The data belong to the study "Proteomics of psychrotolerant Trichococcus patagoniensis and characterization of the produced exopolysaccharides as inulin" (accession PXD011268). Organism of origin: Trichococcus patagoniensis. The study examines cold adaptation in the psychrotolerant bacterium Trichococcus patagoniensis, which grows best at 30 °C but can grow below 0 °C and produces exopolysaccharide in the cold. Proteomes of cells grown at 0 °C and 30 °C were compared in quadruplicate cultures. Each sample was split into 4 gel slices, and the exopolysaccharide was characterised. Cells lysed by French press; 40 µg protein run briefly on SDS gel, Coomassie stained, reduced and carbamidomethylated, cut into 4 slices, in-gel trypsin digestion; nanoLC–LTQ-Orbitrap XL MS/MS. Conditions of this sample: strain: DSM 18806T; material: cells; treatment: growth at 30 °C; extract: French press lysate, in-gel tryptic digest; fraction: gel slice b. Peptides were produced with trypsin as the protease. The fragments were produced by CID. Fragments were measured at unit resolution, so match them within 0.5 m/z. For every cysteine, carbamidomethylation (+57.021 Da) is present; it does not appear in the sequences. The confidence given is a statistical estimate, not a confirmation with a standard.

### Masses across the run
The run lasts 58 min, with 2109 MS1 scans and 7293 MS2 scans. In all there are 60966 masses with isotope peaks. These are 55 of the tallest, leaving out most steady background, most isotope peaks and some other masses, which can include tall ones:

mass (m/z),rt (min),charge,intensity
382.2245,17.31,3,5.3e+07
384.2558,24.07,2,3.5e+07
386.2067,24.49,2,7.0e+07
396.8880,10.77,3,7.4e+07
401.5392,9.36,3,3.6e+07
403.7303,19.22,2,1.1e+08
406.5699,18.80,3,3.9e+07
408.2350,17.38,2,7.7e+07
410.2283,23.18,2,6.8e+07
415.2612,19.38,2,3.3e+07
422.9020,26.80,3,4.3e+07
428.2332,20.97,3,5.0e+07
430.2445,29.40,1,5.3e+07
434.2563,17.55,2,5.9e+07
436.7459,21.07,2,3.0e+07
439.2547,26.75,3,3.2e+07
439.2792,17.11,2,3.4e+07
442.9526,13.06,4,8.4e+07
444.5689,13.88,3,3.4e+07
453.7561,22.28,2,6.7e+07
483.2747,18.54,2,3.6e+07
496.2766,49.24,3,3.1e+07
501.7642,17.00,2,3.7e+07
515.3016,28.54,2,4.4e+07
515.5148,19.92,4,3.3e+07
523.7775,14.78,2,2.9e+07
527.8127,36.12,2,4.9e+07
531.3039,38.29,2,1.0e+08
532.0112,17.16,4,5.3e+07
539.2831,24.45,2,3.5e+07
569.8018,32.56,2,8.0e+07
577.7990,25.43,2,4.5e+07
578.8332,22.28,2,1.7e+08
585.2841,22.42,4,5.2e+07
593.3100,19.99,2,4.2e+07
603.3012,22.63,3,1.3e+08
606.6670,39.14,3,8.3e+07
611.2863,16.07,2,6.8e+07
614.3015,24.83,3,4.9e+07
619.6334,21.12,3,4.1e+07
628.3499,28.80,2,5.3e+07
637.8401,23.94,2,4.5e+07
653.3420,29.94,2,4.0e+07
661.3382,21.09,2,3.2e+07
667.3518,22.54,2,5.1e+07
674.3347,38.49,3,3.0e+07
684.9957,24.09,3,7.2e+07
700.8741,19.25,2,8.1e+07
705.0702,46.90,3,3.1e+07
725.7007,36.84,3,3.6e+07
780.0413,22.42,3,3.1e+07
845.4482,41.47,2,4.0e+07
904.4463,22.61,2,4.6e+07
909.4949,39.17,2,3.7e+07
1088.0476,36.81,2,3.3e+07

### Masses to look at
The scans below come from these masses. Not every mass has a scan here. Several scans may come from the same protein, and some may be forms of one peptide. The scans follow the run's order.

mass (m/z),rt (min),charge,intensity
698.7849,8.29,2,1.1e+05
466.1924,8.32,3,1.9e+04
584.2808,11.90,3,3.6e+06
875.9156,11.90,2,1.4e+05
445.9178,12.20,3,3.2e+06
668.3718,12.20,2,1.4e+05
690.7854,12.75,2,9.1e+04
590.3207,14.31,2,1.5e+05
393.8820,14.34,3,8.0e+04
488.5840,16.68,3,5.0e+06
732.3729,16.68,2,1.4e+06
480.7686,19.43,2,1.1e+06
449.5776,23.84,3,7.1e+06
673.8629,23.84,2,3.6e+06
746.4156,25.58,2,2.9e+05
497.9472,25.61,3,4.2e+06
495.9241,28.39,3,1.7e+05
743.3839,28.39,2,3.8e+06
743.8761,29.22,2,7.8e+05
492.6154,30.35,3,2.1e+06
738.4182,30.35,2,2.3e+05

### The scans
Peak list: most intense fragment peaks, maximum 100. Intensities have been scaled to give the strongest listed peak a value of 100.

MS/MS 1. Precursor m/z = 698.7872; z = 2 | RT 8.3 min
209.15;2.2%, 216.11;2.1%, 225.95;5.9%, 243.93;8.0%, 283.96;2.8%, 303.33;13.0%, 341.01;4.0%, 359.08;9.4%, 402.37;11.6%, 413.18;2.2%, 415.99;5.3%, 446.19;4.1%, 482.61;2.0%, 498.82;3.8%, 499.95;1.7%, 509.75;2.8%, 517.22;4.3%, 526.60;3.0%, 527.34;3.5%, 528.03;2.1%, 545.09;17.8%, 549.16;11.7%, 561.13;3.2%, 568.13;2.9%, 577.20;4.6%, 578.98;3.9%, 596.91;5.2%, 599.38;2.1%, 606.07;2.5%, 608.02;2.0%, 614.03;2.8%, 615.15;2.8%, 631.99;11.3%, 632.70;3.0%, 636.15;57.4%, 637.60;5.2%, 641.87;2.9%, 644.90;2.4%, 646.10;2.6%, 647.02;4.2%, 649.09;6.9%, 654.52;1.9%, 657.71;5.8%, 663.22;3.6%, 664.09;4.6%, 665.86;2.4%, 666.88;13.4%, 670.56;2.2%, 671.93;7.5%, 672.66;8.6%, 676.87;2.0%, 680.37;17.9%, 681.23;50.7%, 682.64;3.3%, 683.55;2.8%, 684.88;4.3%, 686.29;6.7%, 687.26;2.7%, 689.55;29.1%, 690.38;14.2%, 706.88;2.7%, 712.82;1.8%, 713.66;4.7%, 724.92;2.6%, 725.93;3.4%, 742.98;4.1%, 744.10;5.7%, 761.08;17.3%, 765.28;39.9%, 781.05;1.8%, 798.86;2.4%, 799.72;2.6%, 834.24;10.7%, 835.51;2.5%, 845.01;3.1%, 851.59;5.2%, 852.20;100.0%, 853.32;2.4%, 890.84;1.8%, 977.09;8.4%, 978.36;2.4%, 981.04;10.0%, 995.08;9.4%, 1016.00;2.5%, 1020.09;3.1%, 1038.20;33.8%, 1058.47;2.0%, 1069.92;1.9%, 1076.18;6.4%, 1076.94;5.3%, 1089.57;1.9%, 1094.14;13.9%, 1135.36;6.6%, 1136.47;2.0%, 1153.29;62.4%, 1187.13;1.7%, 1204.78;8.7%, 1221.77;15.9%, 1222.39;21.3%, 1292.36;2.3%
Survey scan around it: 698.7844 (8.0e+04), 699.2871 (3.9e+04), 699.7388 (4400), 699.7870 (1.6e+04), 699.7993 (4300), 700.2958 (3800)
Assignment: NEDGESESM(ox)VQR
Est. probability: 0.99
Source protein: Mannose-1-phosphate guanylyltransferase (C8U37_10250, A0A2T5IQ47)
Fragment ions: 225.95 -> b2-H2O | 243.93 -> b2 | 341.01 -> b3-H2O | 359.08 -> b3 | 402.37 -> y3 | 415.99 -> b4 | 528.03 -> b5-NH3 | 545.09 -> b5 | 549.16 -> y4 | 614.03 -> b6-H2O | 631.99 -> b6 | 636.15 -> y5 | 689.55 -> parent-H2O^2 | 744.10 -> b7-NH3 | 761.08 -> b7 | 765.28 -> y6 | 834.24 -> y7-H2O | 852.20 -> y7 | 853.32 -> y7 M+1 | 977.09 -> b9-H2O | 981.04 -> y8 | 995.08 -> b9 | 1038.20 -> y9 | 1076.18 -> b10-H2O | 1094.14 -> b10 | 1135.36 -> y10-H2O | 1136.47 -> y10-H2O M+1 | 1153.29 -> y10 | 1222.39 -> b11

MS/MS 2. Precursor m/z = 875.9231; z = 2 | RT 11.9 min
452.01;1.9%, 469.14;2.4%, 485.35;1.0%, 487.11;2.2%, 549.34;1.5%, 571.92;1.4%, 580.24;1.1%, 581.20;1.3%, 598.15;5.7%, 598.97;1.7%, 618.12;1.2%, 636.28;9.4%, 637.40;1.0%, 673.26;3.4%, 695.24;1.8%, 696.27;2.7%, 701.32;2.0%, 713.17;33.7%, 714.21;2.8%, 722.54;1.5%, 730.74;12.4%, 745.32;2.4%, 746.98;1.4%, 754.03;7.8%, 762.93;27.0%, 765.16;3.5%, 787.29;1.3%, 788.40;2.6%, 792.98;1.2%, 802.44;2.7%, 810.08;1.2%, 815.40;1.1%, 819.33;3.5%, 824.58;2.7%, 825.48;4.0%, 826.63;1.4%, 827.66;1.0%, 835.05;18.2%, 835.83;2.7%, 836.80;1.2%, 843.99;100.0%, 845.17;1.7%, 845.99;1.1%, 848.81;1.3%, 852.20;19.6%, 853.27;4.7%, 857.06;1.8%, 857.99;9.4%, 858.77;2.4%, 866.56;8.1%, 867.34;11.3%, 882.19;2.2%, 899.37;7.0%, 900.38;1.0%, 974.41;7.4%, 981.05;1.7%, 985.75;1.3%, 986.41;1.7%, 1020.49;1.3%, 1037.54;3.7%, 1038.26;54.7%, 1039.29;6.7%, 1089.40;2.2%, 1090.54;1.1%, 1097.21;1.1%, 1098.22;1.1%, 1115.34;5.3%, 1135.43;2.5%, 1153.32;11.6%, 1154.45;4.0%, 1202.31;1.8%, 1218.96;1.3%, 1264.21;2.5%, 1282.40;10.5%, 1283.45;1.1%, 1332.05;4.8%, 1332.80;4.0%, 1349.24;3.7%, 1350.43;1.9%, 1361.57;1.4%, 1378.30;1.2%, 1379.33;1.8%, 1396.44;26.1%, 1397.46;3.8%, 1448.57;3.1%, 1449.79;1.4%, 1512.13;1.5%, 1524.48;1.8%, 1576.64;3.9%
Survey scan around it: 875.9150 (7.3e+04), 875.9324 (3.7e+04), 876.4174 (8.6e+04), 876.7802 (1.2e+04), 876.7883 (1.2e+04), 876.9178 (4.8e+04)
Against scan 1, this peptide measures about 354.27 Da heavier. Shared peaks include scan 1's y5, y6, y7, y9 and y10. Moved by the same mass: that scan's b2 to 598.15 (b5 here), b3 to 713.17 (b6 here), b5 to 899.37 (b8 here), b7 to 1115.34 (b10 here), b10 to 1448.57 (b13 here).
Assignment: LLKNEDGESESM(ox)VQR
Est. probability: 0.99
Source protein: Mannose-1-phosphate guanylyltransferase (C8U37_10250, A0A2T5IQ47)
Fragment ions: 469.14 -> b4 | 598.15 -> b5 | 598.97 -> b5 M+1 | 636.28 -> y5 | 637.40 -> y5 M+1 | 696.27 -> b6-NH3 | 713.17 -> b6 | 714.21 -> b6 M+1 | 762.93 -> y13^2 | 765.16 -> y6 | 819.33 -> y14^2 | 852.20 -> y7 | 853.27 -> y7 M+1 | 866.56 -> parent-H2O^2 | 882.19 -> b8-NH3 | 899.37 -> b8 | 900.38 -> b8 M+1 | 1038.26 -> y9 | 1039.29 -> y9 M+1 | 1115.34 -> b10 | 1135.43 -> y10-H2O | 1153.32 -> y10 | 1154.45 -> y10 M+1 | 1282.40 -> y11 | 1283.45 -> y11 M+1 | 1396.44 -> y12 | 1397.46 -> y12 M+1 | 1448.57 -> b13 | 1576.64 -> b14

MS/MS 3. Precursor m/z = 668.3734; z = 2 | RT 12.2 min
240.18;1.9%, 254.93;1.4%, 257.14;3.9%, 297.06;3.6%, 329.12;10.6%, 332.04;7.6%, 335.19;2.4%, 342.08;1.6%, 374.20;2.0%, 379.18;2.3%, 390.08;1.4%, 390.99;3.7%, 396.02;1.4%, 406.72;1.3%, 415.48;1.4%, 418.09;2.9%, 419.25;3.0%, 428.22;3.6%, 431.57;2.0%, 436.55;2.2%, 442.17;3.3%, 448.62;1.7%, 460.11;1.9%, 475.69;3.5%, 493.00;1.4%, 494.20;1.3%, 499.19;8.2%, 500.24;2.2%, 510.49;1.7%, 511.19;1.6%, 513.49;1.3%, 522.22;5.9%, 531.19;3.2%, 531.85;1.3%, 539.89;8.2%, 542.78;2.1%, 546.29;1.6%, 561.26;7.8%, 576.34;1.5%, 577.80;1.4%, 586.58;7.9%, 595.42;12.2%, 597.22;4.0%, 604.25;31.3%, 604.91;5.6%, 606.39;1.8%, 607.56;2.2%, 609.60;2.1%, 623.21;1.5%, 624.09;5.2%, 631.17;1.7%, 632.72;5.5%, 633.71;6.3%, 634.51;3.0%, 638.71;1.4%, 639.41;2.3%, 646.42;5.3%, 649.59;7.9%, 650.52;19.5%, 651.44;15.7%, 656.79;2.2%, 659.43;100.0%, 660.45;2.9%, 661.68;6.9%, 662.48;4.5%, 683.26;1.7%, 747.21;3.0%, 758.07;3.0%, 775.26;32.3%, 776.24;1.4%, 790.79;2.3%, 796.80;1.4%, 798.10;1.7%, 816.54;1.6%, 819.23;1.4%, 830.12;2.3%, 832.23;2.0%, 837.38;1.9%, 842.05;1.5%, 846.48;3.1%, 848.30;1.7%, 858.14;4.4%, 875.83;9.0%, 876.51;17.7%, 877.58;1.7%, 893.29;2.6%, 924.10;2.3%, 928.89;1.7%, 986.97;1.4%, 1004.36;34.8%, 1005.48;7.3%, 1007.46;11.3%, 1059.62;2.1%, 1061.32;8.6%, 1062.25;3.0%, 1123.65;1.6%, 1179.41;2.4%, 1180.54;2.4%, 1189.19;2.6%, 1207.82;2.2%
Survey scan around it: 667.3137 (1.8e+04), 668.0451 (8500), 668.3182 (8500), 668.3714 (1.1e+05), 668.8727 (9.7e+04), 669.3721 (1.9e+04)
Assignment: RGDVAYITKGQK
Est. probability: 0.99
Source protein: Mannose-1-phosphate guanylyltransferase (C8U37_10250, A0A2T5IQ47)
Fragment ions: 257.14 -> y2-H2O | 329.12 -> b3 | 332.04 -> y3 | 419.25 -> y7^2 | 428.22 -> b4 | 442.17 -> y4-H2O | 499.19 -> b5 | 500.24 -> b5 M+1 | 561.26 -> y5 | 595.42 -> b11^2 | 659.43 -> parent-H2O^2 | 775.26 -> b7 | 776.24 -> b7 M+1 | 876.51 -> b8 | 877.58 -> b8 M+1 | 1004.36 -> b9 | 1005.48 -> b9 M+1 | 1007.46 -> y9 | 1061.32 -> b10 | 1062.25 -> b10 M+1

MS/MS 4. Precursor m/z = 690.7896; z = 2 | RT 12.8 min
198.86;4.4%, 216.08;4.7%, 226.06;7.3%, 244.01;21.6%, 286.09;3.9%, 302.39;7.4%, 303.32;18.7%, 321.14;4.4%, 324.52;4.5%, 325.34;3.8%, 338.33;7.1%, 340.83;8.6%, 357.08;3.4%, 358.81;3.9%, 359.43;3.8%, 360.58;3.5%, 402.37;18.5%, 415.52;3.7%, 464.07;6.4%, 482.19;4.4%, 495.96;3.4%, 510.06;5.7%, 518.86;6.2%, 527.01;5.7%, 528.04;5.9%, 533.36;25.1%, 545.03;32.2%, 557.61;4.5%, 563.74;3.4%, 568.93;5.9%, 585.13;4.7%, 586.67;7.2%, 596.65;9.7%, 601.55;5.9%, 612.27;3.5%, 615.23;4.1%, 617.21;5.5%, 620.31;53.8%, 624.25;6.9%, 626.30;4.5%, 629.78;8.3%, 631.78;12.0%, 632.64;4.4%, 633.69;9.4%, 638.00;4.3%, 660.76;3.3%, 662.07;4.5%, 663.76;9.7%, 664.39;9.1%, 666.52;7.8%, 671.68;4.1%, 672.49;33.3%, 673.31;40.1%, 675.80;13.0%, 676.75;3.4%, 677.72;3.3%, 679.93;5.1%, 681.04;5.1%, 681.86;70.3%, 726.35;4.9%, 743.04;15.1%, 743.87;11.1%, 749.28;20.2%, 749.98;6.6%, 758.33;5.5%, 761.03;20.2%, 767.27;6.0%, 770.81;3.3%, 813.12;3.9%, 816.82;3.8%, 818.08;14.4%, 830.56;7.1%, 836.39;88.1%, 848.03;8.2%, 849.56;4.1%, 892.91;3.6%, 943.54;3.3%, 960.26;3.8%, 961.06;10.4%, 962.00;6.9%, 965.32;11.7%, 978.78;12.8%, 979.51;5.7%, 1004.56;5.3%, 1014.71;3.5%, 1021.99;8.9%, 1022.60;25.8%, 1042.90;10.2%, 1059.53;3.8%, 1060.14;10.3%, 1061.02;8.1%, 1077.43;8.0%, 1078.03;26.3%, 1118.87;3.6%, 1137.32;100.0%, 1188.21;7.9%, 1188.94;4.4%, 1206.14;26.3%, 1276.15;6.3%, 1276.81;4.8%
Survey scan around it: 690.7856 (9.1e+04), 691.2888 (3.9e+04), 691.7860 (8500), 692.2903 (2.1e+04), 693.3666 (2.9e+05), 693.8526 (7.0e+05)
Compared with scan 1, the neutral mass is about 16.00 Da lighter. Recurring here: scan 1's b2, b5, b7 and y3. Shifted by that mass: scan 1's b11 to 1206.14, y4 to 533.36, y5 to 620.31, y6 to 749.28, y7 to 836.39.
Assignment: NEDGESESMVQR
Est. probability: 0.99
Source protein: Mannose-1-phosphate guanylyltransferase (C8U37_10250, A0A2T5IQ47)
Fragment ions: 216.08 -> a2 | 226.06 -> b2-H2O | 244.01 -> b2 | 286.09 -> y2-NH3 | 303.32 -> y2 | 340.83 -> b3-H2O | 402.37 -> y3 | 527.01 -> b5-H2O | 528.04 -> b5-NH3 | 533.36 -> y4 | 545.03 -> b5 | 615.23 -> b6-NH3 | 620.31 -> y5 | 633.69 -> y11^2 | 681.86 -> parent-H2O^2 | 743.04 -> b7-H2O | 749.28 -> y6 | 761.03 -> b7 | 836.39 -> y7 | 848.03 -> b8 | 965.32 -> y8 | 1022.60 -> y9 | 1137.32 -> y10 | 1206.14 -> b11

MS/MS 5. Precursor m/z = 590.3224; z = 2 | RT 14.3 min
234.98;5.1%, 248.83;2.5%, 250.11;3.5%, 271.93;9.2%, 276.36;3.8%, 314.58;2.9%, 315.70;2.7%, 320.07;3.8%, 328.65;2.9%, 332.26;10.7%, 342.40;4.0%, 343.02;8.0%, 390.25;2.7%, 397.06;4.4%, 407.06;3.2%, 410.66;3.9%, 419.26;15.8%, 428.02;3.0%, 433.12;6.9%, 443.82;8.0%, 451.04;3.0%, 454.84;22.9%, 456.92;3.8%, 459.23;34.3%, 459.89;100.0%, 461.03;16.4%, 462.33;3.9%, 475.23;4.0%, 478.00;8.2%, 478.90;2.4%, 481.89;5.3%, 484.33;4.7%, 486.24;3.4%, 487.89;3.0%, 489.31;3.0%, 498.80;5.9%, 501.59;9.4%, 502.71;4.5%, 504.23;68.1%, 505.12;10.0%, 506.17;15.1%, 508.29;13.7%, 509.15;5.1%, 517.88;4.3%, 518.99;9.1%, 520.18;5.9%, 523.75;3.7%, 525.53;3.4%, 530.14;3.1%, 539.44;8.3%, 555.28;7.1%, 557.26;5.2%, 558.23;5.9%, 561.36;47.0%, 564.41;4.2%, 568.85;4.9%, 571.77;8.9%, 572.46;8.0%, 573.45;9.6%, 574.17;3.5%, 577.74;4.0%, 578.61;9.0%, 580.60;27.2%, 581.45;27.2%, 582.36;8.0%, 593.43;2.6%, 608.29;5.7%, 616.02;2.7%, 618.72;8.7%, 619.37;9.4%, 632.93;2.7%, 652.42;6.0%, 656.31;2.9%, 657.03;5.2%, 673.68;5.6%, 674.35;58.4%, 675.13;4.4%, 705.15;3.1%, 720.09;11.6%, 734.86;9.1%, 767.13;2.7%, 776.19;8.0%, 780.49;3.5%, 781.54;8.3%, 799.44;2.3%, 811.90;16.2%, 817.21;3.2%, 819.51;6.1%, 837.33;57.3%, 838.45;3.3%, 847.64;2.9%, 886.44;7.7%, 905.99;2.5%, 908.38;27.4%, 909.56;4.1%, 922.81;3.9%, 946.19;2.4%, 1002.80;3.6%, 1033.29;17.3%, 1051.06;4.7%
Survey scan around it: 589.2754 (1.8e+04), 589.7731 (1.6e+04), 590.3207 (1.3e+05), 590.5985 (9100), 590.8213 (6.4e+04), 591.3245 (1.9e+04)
Against scan 3, the neutral mass is about 156.10 Da lighter. Recurring here: that scan's y3, y5 and y7^2. Shifted by that mass: scan 3's b4 to 271.93 (b3 here), b5 to 343.02 (b4 here), b7 to 619.37 (b6 here), b8 to 720.09 (b7 here).
Assignment: GDVAYITKGQK
Est. probability: 0.99
Source protein: Mannose-1-phosphate guanylyltransferase (C8U37_10250, A0A2T5IQ47)
Fragment ions: 271.93 -> b3 | 332.26 -> y3 | 343.02 -> b4 | 419.26 -> y7^2 | 454.84 -> y8^2 | 459.89 -> y4 | 461.03 -> y4 M+1 | 504.23 -> y9^2 | 506.17 -> b5 | 561.36 -> y5 | 581.45 -> parent-H2O^2 | 619.37 -> b6 | 656.31 -> y6-H2O | 674.35 -> y6 | 720.09 -> b7 | 837.33 -> y7 | 838.45 -> y7 M+1 | 908.38 -> y8 | 909.56 -> y8 M+1 | 1033.29 -> b10

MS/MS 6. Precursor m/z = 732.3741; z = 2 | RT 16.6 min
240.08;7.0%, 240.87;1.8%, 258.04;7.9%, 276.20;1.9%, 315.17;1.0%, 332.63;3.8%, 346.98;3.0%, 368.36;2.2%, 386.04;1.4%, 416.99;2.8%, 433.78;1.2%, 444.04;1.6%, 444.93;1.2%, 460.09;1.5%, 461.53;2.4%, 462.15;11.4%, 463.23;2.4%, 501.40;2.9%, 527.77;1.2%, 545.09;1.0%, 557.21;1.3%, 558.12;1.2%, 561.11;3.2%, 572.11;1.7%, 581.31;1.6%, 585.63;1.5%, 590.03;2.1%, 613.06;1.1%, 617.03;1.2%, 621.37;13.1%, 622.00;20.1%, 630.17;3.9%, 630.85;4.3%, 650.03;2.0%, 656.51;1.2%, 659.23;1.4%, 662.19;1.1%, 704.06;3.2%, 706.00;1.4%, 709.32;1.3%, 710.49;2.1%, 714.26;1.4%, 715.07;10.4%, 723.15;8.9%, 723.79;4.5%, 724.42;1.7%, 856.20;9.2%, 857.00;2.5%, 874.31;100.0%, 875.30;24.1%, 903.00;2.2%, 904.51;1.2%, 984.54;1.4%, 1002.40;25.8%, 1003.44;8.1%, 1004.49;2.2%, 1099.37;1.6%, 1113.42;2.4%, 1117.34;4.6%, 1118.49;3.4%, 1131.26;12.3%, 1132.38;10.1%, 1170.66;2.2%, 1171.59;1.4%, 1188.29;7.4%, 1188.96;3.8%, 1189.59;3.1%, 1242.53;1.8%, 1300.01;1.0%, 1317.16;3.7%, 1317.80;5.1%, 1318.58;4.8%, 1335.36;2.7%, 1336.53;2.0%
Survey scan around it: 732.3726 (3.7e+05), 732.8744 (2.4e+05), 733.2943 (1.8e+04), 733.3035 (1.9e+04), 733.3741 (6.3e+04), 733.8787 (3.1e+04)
Assignment: GFQEKPSETLAEK
Est. probability: 0.99
Source protein: Mannose-1-phosphate guanylyltransferase (C8U37_10250, A0A2T5IQ47)
Fragment ions: 258.04 -> y2-H2O | 346.98 -> y3 | 462.15 -> b4 | 463.23 -> b4 M+1 | 561.11 -> y5 | 590.03 -> b5 | 621.37 -> y11-H2O^2 | 630.17 -> y11^2 | 723.15 -> parent-H2O^2 | 856.20 -> y8-H2O | 874.31 -> y8 | 875.30 -> y8 M+1 | 1002.40 -> y9 | 1003.44 -> y9 M+1 | 1113.42 -> y10-H2O | 1117.34 -> b10 | 1118.49 -> b10 M+1 | 1131.26 -> y10 | 1132.38 -> y10 M+1 | 1188.29 -> b11

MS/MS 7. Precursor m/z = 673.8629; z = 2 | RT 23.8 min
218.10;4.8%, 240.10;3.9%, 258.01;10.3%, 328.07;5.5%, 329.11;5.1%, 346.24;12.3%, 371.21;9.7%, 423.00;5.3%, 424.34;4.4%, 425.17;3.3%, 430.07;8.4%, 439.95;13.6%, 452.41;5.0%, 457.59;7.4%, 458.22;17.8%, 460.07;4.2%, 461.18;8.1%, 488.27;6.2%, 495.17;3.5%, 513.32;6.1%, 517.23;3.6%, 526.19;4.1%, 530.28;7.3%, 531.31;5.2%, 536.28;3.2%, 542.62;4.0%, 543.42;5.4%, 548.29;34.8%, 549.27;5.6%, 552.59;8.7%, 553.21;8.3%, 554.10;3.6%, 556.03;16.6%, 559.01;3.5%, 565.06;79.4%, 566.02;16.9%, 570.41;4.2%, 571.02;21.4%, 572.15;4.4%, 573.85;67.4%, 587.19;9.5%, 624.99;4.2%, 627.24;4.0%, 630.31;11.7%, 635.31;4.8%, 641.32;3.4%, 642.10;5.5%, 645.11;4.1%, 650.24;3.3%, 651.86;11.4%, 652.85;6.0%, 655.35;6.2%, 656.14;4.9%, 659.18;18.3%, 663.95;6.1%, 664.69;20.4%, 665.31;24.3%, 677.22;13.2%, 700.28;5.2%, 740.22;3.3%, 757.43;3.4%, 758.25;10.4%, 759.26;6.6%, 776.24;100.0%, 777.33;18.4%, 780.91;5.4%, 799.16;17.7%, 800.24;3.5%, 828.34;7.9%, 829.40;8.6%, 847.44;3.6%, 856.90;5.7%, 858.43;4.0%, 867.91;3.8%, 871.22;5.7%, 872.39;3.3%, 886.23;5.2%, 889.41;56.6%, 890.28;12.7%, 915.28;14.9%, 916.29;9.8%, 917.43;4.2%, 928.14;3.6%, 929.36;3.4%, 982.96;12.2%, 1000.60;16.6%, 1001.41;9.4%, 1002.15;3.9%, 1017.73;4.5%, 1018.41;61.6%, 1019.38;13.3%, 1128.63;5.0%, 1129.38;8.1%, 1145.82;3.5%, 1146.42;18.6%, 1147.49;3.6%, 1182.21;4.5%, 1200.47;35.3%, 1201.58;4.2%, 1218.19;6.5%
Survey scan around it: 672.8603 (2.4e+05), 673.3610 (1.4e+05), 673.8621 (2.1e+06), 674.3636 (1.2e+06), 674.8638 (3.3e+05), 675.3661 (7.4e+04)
Assignment: SLQELVESDKAK
Est. probability: 0.99
Source protein: Mannose-1-phosphate guanylyltransferase (C8U37_10250, A0A2T5IQ47)
Fragment ions: 218.10 -> y2 | 328.07 -> y3-H2O | 346.24 -> y3 | 430.07 -> a4 | 439.95 -> b4-H2O | 458.22 -> b4 | 461.18 -> y4 | 548.29 -> y5 | 549.27 -> y5 M+1 | 553.21 -> b5-H2O | 565.06 -> b10^2 or y10-H2O^2 | 571.02 -> b5 | 572.15 -> b5 M+1 | 573.85 -> y10^2 | 630.31 -> y11^2 | 659.18 -> y6-H2O | 664.69 -> parent-H2O^2 | 677.22 -> y6 | 758.25 -> y7-H2O | 776.24 -> y7 | 777.33 -> y7 M+1 | 799.16 -> b7 | 800.24 -> b7 M+1 | 886.23 -> b8 | 889.41 -> y8 | 890.28 -> y8 M+1 | 1018.41 -> y9 | 1019.38 -> y9 M+1 | 1129.38 -> b10 | 1146.42 -> y10 | 1147.49 -> y10 M+1 | 1200.47 -> b11 | 1201.58 -> b11 M+1

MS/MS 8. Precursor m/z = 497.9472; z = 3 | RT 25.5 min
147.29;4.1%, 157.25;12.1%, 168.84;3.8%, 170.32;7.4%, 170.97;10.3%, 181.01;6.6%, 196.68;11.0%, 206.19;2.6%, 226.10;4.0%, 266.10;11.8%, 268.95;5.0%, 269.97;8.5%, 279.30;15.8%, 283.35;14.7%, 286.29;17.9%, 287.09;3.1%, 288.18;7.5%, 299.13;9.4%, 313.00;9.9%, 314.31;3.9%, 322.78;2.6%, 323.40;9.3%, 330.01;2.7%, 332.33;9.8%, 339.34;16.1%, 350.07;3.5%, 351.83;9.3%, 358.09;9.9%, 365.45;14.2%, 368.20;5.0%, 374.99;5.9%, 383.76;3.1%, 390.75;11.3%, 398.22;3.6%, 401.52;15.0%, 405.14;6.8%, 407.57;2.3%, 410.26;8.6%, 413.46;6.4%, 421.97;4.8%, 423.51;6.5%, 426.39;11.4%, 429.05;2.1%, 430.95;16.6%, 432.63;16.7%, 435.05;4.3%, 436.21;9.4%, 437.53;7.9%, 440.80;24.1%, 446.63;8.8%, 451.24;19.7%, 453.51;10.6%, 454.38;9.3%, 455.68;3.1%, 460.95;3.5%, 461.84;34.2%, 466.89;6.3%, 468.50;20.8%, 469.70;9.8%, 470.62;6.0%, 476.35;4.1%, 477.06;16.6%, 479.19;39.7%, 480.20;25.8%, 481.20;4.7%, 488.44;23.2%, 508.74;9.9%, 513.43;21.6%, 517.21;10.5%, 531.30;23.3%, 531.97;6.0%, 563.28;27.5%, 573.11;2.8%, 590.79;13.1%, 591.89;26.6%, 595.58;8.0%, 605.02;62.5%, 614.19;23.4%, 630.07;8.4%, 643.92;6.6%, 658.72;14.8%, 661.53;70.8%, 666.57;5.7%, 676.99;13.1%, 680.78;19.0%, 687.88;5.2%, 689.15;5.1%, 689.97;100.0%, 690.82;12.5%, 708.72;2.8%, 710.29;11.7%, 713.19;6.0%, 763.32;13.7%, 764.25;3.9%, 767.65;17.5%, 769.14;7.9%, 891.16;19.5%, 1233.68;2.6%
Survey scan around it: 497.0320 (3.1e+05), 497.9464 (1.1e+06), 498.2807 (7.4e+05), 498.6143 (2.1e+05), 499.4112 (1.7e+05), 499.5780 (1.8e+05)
Assignment: IGLM(ox)GIKPTYPSAK
Est. probability: 0.98
Source protein: Mannose-1-phosphate guanylyltransferase (C8U37_10250, A0A2T5IQ47)
Fragment ions: 170.97 -> b2 | 365.45 -> b7^2 | 413.46 -> b8^2 | 430.95 -> b4 | 446.63 -> y8^2 | 531.30 -> y10^2 | 605.02 -> y11^2 | 661.53 -> y12^2 | 689.97 -> y13^2 | 763.32 -> y7 | 764.25 -> y7 M+1 | 891.16 -> y8

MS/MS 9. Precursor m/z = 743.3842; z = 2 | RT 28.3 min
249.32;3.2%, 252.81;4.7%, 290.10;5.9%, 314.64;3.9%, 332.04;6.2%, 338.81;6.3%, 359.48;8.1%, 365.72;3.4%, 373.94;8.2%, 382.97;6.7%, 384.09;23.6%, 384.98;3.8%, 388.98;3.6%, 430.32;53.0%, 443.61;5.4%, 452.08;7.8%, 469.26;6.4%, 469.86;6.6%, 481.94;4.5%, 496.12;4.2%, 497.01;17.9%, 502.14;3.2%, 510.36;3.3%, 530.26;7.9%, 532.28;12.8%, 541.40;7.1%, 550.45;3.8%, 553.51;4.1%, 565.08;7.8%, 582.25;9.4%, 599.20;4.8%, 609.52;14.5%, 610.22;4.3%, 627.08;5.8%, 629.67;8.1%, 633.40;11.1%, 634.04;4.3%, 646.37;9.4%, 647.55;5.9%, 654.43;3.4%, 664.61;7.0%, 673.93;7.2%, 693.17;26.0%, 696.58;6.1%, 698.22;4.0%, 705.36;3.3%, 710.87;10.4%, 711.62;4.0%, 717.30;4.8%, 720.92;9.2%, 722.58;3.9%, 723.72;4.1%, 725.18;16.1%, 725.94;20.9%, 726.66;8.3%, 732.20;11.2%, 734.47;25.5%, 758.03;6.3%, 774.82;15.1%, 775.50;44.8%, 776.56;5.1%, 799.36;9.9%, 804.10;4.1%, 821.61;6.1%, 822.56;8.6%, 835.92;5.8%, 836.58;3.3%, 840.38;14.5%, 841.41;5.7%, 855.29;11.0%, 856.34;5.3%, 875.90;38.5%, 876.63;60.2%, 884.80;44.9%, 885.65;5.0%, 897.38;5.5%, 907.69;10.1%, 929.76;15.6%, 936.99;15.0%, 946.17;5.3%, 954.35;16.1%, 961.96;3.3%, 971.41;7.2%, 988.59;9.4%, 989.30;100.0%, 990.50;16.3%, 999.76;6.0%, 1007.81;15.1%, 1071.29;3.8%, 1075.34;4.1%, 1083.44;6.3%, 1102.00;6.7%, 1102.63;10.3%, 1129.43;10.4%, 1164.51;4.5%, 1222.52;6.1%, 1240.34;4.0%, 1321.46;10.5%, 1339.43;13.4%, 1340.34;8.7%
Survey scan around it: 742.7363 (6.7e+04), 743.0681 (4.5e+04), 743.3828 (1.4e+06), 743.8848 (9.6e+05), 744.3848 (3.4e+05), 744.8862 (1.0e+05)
Assignment: YGYILTENGTGAVK
Est. probability: 0.99
Source protein: Mannose-1-phosphate guanylyltransferase (C8U37_10250, A0A2T5IQ47)
Fragment ions: 373.94 -> y4 | 384.09 -> b3 | 384.98 -> b3 M+1 | 469.26 -> a4 | 497.01 -> b4 | 532.28 -> y6 | 582.25 -> a5 | 610.22 -> b5 | 633.40 -> y12^2 | 646.37 -> y7 | 693.17 -> b6-H2O | 734.47 -> parent-H2O^2 | 775.50 -> y8 | 776.56 -> y8 M+1 | 840.38 -> b7 | 841.41 -> b7 M+1 | 876.63 -> y9 | 954.35 -> b8 | 971.41 -> y10-H2O | 989.30 -> y10 | 1102.63 -> y11 | 1222.52 -> b12-H2O | 1321.46 -> b13-H2O | 1339.43 -> b13 | 1340.34 -> b13 M+1

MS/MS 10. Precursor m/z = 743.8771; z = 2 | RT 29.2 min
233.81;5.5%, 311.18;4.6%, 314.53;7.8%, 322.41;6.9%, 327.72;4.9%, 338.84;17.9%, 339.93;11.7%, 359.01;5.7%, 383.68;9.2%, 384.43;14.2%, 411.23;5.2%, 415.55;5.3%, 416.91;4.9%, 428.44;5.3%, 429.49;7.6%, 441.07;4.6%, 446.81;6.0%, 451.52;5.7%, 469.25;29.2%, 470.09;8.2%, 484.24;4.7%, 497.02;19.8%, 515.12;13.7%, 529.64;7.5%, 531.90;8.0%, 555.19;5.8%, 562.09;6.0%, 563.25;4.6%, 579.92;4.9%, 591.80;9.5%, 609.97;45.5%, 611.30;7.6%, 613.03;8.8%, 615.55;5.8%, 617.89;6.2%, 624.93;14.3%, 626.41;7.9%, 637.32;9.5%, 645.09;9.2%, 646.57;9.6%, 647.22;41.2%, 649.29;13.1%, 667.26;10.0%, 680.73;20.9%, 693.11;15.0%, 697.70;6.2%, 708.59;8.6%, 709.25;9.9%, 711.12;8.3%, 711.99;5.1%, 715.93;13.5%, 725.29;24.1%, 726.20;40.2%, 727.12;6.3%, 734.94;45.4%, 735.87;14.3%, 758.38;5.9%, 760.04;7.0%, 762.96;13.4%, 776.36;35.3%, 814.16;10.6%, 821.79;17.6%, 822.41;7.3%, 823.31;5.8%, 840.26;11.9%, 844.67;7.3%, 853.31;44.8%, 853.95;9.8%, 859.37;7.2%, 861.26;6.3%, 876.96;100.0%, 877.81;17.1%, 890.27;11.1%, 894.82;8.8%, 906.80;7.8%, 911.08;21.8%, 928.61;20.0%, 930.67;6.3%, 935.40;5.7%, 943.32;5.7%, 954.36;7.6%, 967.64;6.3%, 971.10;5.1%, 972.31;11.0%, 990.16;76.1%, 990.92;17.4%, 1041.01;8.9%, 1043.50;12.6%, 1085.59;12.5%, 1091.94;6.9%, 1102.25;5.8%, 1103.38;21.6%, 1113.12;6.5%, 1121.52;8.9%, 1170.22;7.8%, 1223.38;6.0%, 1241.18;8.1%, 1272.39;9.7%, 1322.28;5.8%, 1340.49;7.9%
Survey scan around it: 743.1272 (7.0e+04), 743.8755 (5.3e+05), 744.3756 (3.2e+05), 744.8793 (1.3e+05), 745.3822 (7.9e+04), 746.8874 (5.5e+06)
Relative to scan 9, the neutral mass is about 0.99 Da heavier. The peaks in common include scan 9's b4, b5, b7 and y9.
Assignment: YGYILTEN(deam)GTGAVK
Est. probability: 0.85
Not ruled out: something else - 0.15
Source protein: Mannose-1-phosphate guanylyltransferase (C8U37_10250, A0A2T5IQ47)
Fragment ions: 497.02 -> b4 | 515.12 -> y6-NH3 | 609.97 -> b5 | 647.22 -> y7 | 693.11 -> b6-H2O | 711.12 -> b6 | 734.94 -> parent-H2O^2 | 776.36 -> y8 | 840.26 -> b7 | 859.37 -> y9-H2O | 876.96 -> y9 | 877.81 -> y9 M+1 | 972.31 -> y10-H2O | 990.16 -> y10 | 1103.38 -> y11 | 1170.22 -> b11 | 1223.38 -> b12-H2O | 1340.49 -> b13

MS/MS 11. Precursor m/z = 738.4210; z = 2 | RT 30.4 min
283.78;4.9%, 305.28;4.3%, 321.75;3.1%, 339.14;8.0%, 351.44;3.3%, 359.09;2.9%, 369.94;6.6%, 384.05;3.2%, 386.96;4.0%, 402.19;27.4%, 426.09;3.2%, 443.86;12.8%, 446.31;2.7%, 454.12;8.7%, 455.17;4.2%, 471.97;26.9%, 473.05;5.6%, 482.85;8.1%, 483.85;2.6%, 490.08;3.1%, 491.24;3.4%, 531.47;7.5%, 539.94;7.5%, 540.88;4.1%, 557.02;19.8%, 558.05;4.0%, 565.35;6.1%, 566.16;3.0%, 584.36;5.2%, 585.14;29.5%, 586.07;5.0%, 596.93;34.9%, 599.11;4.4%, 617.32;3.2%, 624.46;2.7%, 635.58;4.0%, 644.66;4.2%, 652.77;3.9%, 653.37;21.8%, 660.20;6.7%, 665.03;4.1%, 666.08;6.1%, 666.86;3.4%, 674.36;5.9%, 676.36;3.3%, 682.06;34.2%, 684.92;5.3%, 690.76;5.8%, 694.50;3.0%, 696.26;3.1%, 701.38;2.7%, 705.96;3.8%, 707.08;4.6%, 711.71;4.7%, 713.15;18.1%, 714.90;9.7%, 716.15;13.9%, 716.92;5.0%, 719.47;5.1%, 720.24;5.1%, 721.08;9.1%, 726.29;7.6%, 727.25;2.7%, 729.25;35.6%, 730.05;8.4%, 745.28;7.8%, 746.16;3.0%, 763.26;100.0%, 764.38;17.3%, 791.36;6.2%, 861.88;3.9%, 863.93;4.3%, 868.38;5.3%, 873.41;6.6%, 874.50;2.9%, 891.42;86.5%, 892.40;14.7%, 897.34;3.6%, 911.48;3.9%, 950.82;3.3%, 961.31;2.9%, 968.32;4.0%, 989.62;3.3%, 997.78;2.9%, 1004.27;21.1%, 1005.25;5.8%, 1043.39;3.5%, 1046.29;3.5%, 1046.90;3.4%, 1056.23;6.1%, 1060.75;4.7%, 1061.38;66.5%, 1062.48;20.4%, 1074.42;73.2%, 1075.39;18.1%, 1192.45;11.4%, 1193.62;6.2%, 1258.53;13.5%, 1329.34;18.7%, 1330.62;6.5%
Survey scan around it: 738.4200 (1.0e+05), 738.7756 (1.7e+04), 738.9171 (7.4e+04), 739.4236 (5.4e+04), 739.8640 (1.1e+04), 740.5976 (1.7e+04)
Relative to scan 8, this peptide measures about 15.99 Da lighter. Recurring here: scan 8's y7 and y8. Shifted by that mass, divided by the ion's charge: scan 8's y11^2 to 596.93, y12^2 to 653.37, y13^2 to 682.06.
Assignment: IGLMGIKPTYPSAK
Est. probability: 0.99
Source protein: Mannose-1-phosphate guanylyltransferase (C8U37_10250, A0A2T5IQ47)
Fragment ions: 384.05 -> y4-H2O | 402.19 -> y4 | 454.12 -> b5-H2O | 471.97 -> b5 | 473.05 -> b5 M+1 | 557.02 -> a6 | 585.14 -> b6 | 586.07 -> b6 M+1 | 596.93 -> y11^2 | 653.37 -> y12^2 | 666.08 -> y6 | 682.06 -> y13^2 | 696.26 -> b7-NH3 | 713.15 -> b7 | 729.25 -> parent-H2O^2 | 745.28 -> y7-H2O | 763.26 -> y7 | 764.38 -> y7 M+1 | 891.42 -> y8 | 892.40 -> y8 M+1 | 911.48 -> b9 | 1004.27 -> y9 | 1005.25 -> y9 M+1 | 1043.39 -> y10-H2O | 1061.38 -> y10 | 1062.48 -> y10 M+1 | 1074.42 -> b10 | 1075.39 -> b10 M+1 | 1192.45 -> y11 | 1193.62 -> y11 M+1 | 1258.53 -> b12 | 1329.34 -> b13

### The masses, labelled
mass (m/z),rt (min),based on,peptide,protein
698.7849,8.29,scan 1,NEDGESESM(ox)VQR,Mannose-1-phosphate guanylyltransferase (A0A2T5IQ47)
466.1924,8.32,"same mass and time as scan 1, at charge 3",NEDGESESM(ox)VQR,Mannose-1-phosphate guanylyltransferase (A0A2T5IQ47)
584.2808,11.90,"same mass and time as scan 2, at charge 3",LLKNEDGESESM(ox)VQR,Mannose-1-phosphate guanylyltransferase (A0A2T5IQ47)
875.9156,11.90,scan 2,LLKNEDGESESM(ox)VQR,Mannose-1-phosphate guanylyltransferase (A0A2T5IQ47)
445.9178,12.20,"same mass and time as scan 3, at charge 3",RGDVAYITKGQK,Mannose-1-phosphate guanylyltransferase (A0A2T5IQ47)
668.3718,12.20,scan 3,RGDVAYITKGQK,Mannose-1-phosphate guanylyltransferase (A0A2T5IQ47)
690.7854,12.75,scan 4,NEDGESESMVQR,Mannose-1-phosphate guanylyltransferase (A0A2T5IQ47)
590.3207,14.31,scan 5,GDVAYITKGQK,Mannose-1-phosphate guanylyltransferase (A0A2T5IQ47)
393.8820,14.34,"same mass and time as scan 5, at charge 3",GDVAYITKGQK,Mannose-1-phosphate guanylyltransferase (A0A2T5IQ47)
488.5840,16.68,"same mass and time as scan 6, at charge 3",GFQEKPSETLAEK,Mannose-1-phosphate guanylyltransferase (A0A2T5IQ47)
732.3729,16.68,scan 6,GFQEKPSETLAEK,Mannose-1-phosphate guanylyltransferase (A0A2T5IQ47)
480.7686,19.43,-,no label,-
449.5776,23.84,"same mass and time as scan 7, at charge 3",SLQELVESDKAK,Mannose-1-phosphate guanylyltransferase (A0A2T5IQ47)
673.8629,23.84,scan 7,SLQELVESDKAK,Mannose-1-phosphate guanylyltransferase (A0A2T5IQ47)
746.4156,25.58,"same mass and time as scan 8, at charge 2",IGLM(ox)GIKPTYPSAK,Mannose-1-phosphate guanylyltransferase (A0A2T5IQ47)
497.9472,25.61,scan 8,IGLM(ox)GIKPTYPSAK,Mannose-1-phosphate guanylyltransferase (A0A2T5IQ47)
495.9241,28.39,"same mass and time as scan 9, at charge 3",YGYILTENGTGAVK,Mannose-1-phosphate guanylyltransferase (A0A2T5IQ47)
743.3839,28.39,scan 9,YGYILTENGTGAVK,Mannose-1-phosphate guanylyltransferase (A0A2T5IQ47)
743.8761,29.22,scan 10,YGYILTEN(deam)GTGAVK,Mannose-1-phosphate guanylyltransferase (A0A2T5IQ47)
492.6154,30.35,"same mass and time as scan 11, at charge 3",IGLMGIKPTYPSAK,Mannose-1-phosphate guanylyltransferase (A0A2T5IQ47)
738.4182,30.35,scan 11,IGLMGIKPTYPSAK,Mannose-1-phosphate guanylyltransferase (A0A2T5IQ47)

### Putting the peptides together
- Scans 1, 2, 3, 4, 5, 6, 7, 8, 9, 10 and 11: 8 peptides of Mannose-1-phosphate guanylyltransferase (C8U37_10250, A0A2T5IQ47). These scans cover residues 29-43, 130-182 and 398-409 of its 442 residues.